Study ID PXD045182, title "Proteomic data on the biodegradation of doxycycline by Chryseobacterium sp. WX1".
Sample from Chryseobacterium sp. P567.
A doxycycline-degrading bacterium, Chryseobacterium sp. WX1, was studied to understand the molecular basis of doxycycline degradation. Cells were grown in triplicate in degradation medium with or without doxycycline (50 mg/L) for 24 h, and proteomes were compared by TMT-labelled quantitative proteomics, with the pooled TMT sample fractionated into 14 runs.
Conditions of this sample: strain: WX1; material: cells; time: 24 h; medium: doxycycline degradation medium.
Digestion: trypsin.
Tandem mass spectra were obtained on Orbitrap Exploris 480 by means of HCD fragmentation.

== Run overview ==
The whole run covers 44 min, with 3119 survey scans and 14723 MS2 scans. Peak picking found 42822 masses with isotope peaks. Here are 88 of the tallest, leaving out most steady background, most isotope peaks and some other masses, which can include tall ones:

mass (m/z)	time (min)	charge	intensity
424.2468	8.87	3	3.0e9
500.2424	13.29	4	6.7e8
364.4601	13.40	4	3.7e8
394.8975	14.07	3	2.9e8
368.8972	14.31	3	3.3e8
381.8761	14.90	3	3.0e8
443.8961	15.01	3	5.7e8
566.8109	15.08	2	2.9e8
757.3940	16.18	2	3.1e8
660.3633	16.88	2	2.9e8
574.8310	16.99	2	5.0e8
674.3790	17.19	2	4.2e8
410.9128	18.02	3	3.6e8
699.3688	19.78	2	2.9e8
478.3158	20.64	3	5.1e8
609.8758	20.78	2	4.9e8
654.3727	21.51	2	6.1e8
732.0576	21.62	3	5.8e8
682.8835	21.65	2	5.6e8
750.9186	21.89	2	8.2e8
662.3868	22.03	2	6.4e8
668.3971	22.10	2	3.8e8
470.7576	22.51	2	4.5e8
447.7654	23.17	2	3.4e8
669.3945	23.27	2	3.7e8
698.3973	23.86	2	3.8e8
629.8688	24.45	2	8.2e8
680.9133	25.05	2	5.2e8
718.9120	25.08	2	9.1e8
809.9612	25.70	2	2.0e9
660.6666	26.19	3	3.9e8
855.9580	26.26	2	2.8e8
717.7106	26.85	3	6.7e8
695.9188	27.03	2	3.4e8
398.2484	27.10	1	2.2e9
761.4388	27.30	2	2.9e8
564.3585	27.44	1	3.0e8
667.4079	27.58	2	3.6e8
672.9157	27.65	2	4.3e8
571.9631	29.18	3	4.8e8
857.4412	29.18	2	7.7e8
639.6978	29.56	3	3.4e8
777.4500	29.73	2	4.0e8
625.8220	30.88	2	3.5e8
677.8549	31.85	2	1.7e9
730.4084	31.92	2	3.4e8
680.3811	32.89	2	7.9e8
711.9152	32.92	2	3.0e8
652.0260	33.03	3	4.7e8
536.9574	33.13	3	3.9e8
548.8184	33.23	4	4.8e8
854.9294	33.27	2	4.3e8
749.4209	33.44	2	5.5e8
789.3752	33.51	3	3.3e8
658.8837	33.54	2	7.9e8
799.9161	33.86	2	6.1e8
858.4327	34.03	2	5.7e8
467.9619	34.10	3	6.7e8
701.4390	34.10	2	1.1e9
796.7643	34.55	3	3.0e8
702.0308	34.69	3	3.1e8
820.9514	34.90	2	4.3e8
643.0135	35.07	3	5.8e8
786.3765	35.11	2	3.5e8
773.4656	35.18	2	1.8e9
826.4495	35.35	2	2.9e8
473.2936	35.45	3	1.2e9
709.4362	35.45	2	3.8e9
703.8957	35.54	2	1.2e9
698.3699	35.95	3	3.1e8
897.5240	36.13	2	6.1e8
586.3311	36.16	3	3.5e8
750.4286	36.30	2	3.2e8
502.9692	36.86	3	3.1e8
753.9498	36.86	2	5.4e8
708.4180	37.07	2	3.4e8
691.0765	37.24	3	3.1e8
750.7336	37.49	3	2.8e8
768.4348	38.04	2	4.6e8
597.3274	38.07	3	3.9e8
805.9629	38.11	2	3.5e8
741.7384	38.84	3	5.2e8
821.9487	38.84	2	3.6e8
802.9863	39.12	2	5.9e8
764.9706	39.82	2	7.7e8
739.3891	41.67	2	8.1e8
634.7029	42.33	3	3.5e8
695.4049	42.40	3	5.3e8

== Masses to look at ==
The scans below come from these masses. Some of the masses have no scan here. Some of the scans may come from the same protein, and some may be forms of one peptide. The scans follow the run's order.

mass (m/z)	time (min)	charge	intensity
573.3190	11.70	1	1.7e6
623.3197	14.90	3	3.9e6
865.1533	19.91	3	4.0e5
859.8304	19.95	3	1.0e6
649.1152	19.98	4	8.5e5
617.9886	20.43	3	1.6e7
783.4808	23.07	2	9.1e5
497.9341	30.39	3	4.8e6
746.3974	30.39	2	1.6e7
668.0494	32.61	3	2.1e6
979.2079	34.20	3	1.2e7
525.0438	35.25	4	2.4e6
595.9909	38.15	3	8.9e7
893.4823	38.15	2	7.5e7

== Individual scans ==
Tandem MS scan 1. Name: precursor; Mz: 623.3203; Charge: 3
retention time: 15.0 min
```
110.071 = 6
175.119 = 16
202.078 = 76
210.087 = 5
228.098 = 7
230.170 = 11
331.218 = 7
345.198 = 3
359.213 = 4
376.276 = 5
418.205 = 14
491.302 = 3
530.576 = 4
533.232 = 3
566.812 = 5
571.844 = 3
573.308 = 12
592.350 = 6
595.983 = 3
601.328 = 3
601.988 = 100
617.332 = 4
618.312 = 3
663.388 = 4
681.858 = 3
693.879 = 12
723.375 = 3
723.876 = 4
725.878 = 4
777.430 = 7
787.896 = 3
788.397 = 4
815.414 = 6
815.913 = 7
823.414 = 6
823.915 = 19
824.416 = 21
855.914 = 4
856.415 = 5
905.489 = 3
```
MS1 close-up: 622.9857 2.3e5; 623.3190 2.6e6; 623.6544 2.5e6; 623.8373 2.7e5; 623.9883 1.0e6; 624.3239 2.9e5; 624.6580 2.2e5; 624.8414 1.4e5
What it could be:
- (tmt)-EM(ox)ETLK(tmt)EDNER, probability 90%
Peaks accounted for:
ion	m/z
y1	175.119
y3	418.205
y4	533.232
y7^2+	566.812
y8^2+	617.332
y9^2+	681.858
b1	359.213
b8^2+	725.878
a1	331.218
precursor-CH4SO^3+	601.988
whole tag	230.170

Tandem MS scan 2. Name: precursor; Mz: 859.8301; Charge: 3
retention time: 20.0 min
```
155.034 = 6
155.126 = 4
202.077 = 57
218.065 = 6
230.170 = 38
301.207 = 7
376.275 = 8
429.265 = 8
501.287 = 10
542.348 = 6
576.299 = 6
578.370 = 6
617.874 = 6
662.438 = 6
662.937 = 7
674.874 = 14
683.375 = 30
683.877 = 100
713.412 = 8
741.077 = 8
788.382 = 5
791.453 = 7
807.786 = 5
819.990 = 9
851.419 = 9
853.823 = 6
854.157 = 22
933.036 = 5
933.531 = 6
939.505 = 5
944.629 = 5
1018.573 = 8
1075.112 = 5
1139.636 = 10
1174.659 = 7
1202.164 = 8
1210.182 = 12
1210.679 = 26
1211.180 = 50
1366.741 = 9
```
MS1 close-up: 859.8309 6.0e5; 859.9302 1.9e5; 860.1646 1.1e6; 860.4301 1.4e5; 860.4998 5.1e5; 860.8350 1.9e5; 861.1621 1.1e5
What it could be:
- (tmt)-AQIGNPEGEEK(tmt)PNK(tmt)K(tmt) with a sodium ion in place of a proton (+21.982 Da); the site is not settled, probability 90%
Peaks accounted for:
ion	m/z
y1	376.275
y4	944.629
y8^2+	819.990
y10^2+	933.036
y12^2+	1018.573
y13^2+	1075.112
b1	301.207
b2	429.265
b3	542.348
b5	713.412
b7	939.505
precursor-H2O^3+	853.823
precursor-NH3^3+	854.157
whole tag	230.170
y10^2+ isotope	933.531

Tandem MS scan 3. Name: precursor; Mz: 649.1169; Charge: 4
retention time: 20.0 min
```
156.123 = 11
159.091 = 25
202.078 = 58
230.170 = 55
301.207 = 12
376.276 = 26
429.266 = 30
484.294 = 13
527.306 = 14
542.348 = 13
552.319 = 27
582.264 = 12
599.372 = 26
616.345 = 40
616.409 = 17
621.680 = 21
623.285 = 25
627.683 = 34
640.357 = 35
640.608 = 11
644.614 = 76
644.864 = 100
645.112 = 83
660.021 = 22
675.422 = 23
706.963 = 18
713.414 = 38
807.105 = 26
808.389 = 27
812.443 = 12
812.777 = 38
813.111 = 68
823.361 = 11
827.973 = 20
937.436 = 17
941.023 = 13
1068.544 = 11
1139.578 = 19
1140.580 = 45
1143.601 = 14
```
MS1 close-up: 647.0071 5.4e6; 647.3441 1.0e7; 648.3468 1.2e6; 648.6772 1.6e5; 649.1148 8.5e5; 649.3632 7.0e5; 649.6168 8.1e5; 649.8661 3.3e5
Against scan 2, the neutral mass is about 15.97 Da heavier. The peaks in common include scan 2's b1, b2, b3, b5 and y1. Moved by the same mass, divided by the ion's charge: that scan's y8^2+ to 827.973, y10^2+ to 941.023.
What it could be:
- (tmt)-AQIGNPEGEEK(tmt)PNK(tmt)K(tmt), carrying a calcium ion in place of two protons (+37.947 Da) at an undetermined site, probability 90%
Peaks accounted for:
ion	m/z
y1	376.276
y8^2+	827.973
y8^3+	552.319
y10^2+	941.023
y10^3+	627.683
b1	301.207
b2	429.266
b3	542.348
b4	599.372
b5	713.414
y6-H2O^2+	706.963
precursor-H2O^4+	644.614
precursor-NH3^4+	644.864
whole tag	230.170
precursor-NH3^4+ isotope	645.112

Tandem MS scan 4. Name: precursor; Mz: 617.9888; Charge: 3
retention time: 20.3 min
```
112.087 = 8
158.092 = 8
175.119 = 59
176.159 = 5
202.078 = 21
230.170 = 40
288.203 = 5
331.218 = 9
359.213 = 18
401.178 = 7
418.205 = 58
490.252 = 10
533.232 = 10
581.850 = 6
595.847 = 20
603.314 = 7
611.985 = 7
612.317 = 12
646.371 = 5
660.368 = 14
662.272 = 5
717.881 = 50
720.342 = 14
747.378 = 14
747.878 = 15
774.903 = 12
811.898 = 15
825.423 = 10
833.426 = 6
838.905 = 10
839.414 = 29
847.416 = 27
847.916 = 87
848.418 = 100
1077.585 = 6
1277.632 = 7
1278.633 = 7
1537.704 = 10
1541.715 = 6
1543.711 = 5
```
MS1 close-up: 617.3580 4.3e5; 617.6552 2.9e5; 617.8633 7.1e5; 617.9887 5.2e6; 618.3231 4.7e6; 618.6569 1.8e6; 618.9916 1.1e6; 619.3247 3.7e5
Relative to scan 1, this peptide measures about 15.99 Da lighter. The peaks in common include that scan's b1, y1, y3 and y4. Shifted by that mass, divided by the ion's charge: scan 1's b8^2+ to 717.881.
What it could be:
- (tmt)-EMETLK(tmt)EDNER, probability 99%
Peaks accounted for:
ion	m/z
y1	175.119
y3	418.205
y4	533.232
y5	662.272
y10^2+	747.378
b1	359.213
b2	490.252
b4	720.342
b5	833.426
b6^2+	595.847
b7^2+	660.368
b8^2+	717.881
b9^2+	774.903
y1-NH3	158.092
y3-NH3	401.178
a1	331.218
precursor-H2O^3+	611.985
precursor-NH3^3+	612.317
immonium R-NH3	112.087
whole tag	230.170
y10^2+ isotope	747.878

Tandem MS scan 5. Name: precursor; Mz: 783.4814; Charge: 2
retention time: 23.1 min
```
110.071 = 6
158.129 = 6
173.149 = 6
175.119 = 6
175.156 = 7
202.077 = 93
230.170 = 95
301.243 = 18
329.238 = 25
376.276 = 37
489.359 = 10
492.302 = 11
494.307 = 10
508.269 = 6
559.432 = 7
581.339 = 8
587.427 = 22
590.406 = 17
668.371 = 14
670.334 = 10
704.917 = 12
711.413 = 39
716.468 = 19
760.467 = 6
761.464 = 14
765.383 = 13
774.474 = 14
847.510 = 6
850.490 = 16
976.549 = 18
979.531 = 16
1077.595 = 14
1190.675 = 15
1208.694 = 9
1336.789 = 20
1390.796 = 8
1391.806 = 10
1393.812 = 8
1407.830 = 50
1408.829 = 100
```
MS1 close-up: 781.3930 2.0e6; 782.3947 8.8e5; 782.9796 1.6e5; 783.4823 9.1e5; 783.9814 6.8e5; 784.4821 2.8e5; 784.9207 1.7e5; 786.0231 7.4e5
What it could be:
- (tmt)-K(tmt)EMETLK(tmt), probability 99%
Peaks accounted for:
ion	m/z
y1	376.276
y2	489.359
y3	590.406
y5	850.490
y6	979.531
b1	587.427
b2	716.468
b3	847.510
b4	976.549
b5	1077.595
b6	1190.675
a1	559.432
precursor-H2O^2+	774.474
whole tag	230.170

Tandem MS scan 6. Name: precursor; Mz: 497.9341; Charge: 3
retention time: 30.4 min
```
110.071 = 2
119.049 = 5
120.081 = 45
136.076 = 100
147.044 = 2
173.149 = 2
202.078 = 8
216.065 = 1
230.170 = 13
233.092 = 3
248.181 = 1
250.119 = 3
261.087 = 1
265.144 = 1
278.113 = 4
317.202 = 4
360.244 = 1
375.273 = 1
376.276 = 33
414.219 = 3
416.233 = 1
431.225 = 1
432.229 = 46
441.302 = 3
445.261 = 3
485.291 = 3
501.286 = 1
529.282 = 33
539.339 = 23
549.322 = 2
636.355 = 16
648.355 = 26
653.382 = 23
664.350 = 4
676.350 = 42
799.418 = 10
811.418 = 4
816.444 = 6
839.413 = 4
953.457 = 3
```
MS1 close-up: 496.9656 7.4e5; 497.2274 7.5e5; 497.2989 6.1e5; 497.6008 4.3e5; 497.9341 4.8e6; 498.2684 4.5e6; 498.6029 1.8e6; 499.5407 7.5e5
What it could be:
- (tmt)-SDPFYNYK(tmt), probability 99%
Peaks accounted for:
ion	m/z
y1	376.276
y2	539.339
y3	653.382
y4	816.444
b1	317.202
b2	432.229
b3	529.282
b4	676.350
b5	839.413
b6	953.457
y3-NH3	636.355
y4-NH3	799.418
b2-H2O	414.219
a3	501.286
a4	648.355
a5	811.418
internal YN-CO	250.119
internal YN	278.113
immonium F	120.081
immonium Y	136.076
whole tag	230.170

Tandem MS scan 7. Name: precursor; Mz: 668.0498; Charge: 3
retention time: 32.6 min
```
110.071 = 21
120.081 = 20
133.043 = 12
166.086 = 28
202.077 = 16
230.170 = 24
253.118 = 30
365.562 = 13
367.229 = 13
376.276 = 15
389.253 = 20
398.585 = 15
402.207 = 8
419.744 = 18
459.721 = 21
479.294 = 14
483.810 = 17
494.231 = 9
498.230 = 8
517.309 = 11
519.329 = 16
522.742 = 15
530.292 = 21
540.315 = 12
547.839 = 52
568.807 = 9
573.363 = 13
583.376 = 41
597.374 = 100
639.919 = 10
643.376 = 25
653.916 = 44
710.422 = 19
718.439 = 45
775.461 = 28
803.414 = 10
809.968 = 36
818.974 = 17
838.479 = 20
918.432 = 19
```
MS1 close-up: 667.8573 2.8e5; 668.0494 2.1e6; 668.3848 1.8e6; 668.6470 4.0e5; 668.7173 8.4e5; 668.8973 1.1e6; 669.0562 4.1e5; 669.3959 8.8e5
What it could be:
- (tmt)-K(tmt)LEHAGVIENSISF, probability 99%
Peaks accounted for:
ion	m/z
y1	166.086
y2	253.118
b4^2+	483.810
b5^2+	519.329
b6^2+	547.839
b7^2+	597.374
b8^2+	653.916
b9^2+	718.439
b10^2+	775.461
b11^2+	818.974
b11-H2O^2+	809.968
immonium H	110.071
immonium F	120.081
whole tag	230.170

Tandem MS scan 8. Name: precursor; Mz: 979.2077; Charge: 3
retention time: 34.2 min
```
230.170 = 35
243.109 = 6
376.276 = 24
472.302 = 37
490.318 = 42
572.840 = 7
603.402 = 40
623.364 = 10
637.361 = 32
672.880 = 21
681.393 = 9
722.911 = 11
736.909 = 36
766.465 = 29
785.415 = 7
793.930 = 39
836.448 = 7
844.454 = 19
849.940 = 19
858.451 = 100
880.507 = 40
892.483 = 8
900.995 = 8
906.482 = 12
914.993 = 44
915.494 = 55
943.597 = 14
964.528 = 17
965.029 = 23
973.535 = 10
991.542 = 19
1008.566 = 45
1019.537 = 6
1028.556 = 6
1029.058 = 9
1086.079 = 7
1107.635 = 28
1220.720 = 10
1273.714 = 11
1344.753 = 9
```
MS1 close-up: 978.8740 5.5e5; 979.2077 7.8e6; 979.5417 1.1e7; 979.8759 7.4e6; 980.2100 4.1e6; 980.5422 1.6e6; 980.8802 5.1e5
What it could be:
- (tmt)-QK(tmt)LDNSEAQNELVQNYLNK(tmt), probability 99%
Peaks accounted for:
ion	m/z
y1	376.276
y2	490.318
y3	603.402
y4	766.465
y5	880.507
y6	1008.566
y7	1107.635
y8	1220.720
b4	943.597
b4^2+	472.302
b6^2+	572.840
b7	1273.714
b7^2+	637.361
b8	1344.753
b8^2+	672.880
b9^2+	736.909
b10^2+	793.930
b11^2+	858.451
b12^2+	914.993
b13^2+	964.528
b14^2+	1028.556
y6-NH3	991.542
b10-NH3^2+	785.415
b11-NH3^2+	849.940
b12-NH3^2+	906.482
precursor-NH3^3+	973.535
internal QN	243.109
whole tag	230.170
b12^2+ isotope	915.494
b13^2+ isotope	965.029
b14^2+ isotope	1029.058

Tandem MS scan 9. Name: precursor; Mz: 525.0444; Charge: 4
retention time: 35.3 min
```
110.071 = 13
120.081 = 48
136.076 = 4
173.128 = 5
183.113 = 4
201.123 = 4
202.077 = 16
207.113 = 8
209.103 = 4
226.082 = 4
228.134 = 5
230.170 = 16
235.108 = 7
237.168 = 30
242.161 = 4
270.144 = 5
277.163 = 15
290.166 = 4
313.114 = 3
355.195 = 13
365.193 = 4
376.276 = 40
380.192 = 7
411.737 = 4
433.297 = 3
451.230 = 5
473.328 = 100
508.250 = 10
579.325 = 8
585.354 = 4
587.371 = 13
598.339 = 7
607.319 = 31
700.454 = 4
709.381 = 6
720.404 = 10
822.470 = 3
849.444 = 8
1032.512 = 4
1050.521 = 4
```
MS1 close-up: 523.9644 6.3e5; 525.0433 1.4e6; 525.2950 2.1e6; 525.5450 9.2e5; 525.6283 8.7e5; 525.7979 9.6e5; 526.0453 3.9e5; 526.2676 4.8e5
What it could be:
- LEHAGVIENSISFLNPK(tmt), probability 99%
Peaks accounted for:
ion	m/z
y1	376.276
y2	473.328
y2^2+	237.168
y3	587.371
y4	700.454
b3	380.192
b4	451.230
b5	508.250
b6	607.319
b7	720.404
b8	849.444
b10	1050.521
b10-H2O	1032.512
a6	579.325
internal SI-CO	173.128
internal SI-H2O	183.113
internal SI	201.123
internal SF-CO	207.113
internal HA	209.103
internal LN	228.134
internal SF	235.108
internal HAGV	365.193
immonium H	110.071
immonium F	120.081
whole tag	230.170

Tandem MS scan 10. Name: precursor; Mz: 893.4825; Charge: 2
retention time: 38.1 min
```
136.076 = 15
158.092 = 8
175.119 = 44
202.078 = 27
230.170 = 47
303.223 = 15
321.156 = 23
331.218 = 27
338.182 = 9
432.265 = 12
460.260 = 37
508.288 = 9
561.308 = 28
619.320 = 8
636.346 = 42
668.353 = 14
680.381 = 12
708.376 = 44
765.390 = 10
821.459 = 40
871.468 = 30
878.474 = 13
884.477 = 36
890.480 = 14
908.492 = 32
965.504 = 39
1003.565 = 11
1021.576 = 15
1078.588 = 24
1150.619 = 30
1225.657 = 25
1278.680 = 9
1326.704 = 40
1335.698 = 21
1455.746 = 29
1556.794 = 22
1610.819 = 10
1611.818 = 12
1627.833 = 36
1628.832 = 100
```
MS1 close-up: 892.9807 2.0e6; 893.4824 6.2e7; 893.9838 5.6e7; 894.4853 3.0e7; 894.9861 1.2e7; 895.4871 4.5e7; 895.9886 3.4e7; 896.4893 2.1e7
What it could be:
- (tmt)-TETFISLEQGIYR, probability 99%
Peaks accounted for:
ion	m/z
y1	175.119
y2	338.182
y4	508.288
y5	636.346
y6	765.390
y7	878.474
y8	965.504
y9	1078.588
y10	1225.657
y11	1326.704
y12	1455.746
b1	331.218
b2	460.260
b3	561.308
b4	708.376
b5	821.459
b6	908.492
b7	1021.576
b8	1150.619
b9	1278.680
b10	1335.698
y1-NH3	158.092
y2-NH3	321.156
y5-NH3	619.320
b6-H2O	890.480
b7-H2O	1003.565
a1	303.223
a2	432.265
a4	680.381
precursor-H2O^2+	884.477
immonium Y	136.076
whole tag	230.170

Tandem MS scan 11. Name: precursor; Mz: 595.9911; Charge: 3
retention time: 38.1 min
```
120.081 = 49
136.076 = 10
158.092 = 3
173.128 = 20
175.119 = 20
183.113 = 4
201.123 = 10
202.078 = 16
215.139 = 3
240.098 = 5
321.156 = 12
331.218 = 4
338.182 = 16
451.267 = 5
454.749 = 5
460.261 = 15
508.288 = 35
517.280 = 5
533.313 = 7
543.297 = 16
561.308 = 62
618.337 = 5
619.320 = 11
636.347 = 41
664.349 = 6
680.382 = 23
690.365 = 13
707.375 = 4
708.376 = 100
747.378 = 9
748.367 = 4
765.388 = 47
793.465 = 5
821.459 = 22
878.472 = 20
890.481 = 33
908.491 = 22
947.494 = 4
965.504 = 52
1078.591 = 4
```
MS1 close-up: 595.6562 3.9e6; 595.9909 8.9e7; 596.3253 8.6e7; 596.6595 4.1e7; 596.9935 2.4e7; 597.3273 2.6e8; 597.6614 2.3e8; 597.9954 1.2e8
The same neutral mass as scan 10, at another charge and at about the same time. The peaks in common include that scan's y1, y2, y4, y5, y6, y7, y8 and y9.
What it could be:
- (tmt)-TETFISLEQGIYR, probability 99%
Peaks accounted for:
ion	m/z
y1	175.119
y2	338.182
y3	451.267
y4	508.288
y5	636.347
y6	765.388
y7	878.472
y8	965.504
y9	1078.591
b1	331.218
b2	460.261
b3	561.308
b4	708.376
b5	821.459
b6	908.491
y1-NH3	158.092
y2-NH3	321.156
y5-NH3	619.320
y6-H2O	747.378
y6-NH3	748.367
y8-H2O	947.494
b3-H2O	543.297
b4-H2O	690.365
b6-H2O	890.481
a3	533.313
a4	680.382
a5	793.465
internal IS-CO	173.128
internal IS-H2O	183.113
internal IS	201.123
immonium F	120.081
immonium Y	136.076

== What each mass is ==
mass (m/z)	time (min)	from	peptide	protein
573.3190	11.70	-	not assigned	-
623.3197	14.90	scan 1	(tmt)-EM(ox)ETLK(tmt)EDNER	atpF
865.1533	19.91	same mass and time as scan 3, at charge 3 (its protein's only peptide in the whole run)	(tmt)-AQIGNPEGEEK(tmt)PNK(tmt)K(tmt) and a calcium ion in place of two protons (+37.947 Da), position not fixed by the fragments	fbaA (rests on one peptide)
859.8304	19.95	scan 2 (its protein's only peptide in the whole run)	(tmt)-AQIGNPEGEEK(tmt)PNK(tmt)K(tmt) with a sodium ion in place of a proton (+21.982 Da) (unlocalised)	fbaA (rests on one peptide)
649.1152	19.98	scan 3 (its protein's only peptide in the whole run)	(tmt)-AQIGNPEGEEK(tmt)PNK(tmt)K(tmt) with a calcium ion in place of two protons (+37.947 Da) (unlocalised)	fbaA (rests on one peptide)
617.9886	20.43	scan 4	(tmt)-EMETLK(tmt)EDNER	atpF
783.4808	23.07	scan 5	(tmt)-K(tmt)EMETLK(tmt)	atpF
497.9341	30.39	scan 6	(tmt)-SDPFYNYK(tmt)	Metal-dependent hydrolase (A0A411DN14)
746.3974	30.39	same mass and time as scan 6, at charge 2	(tmt)-SDPFYNYK(tmt)	Metal-dependent hydrolase (A0A411DN14)
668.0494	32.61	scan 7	(tmt)-K(tmt)LEHAGVIENSISF	Winged helix-turn-helix transcriptional regulator (A0A1Z3W576)
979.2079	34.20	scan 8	(tmt)-QK(tmt)LDNSEAQNELVQNYLNK(tmt)	atpF
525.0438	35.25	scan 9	LEHAGVIENSISFLNPK(tmt)	Winged helix-turn-helix transcriptional regulator (A0A1Z3W576)
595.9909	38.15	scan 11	(tmt)-TETFISLEQGIYR	Winged helix-turn-helix transcriptional regulator (A0A1Z3W576)
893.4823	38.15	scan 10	(tmt)-TETFISLEQGIYR	Winged helix-turn-helix transcriptional regulator (A0A1Z3W576)

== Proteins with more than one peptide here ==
- Scans 1, 4, 5 and 8: 3 peptides of ATP synthase subunit b (atpF, A0A1Z3W0T9, Chryseobacterium indologenes). These scans cover residues 57-68 and 143-161 of its 165 residues.
- Scans 7, 9, 10 and 11: 3 peptides of Winged helix-turn-helix transcriptional regulator (EG352_11560, A0A1Z3W576, Chryseobacterium indologenes). These scans cover residues 50-67 and 140-152 of its 156 residues.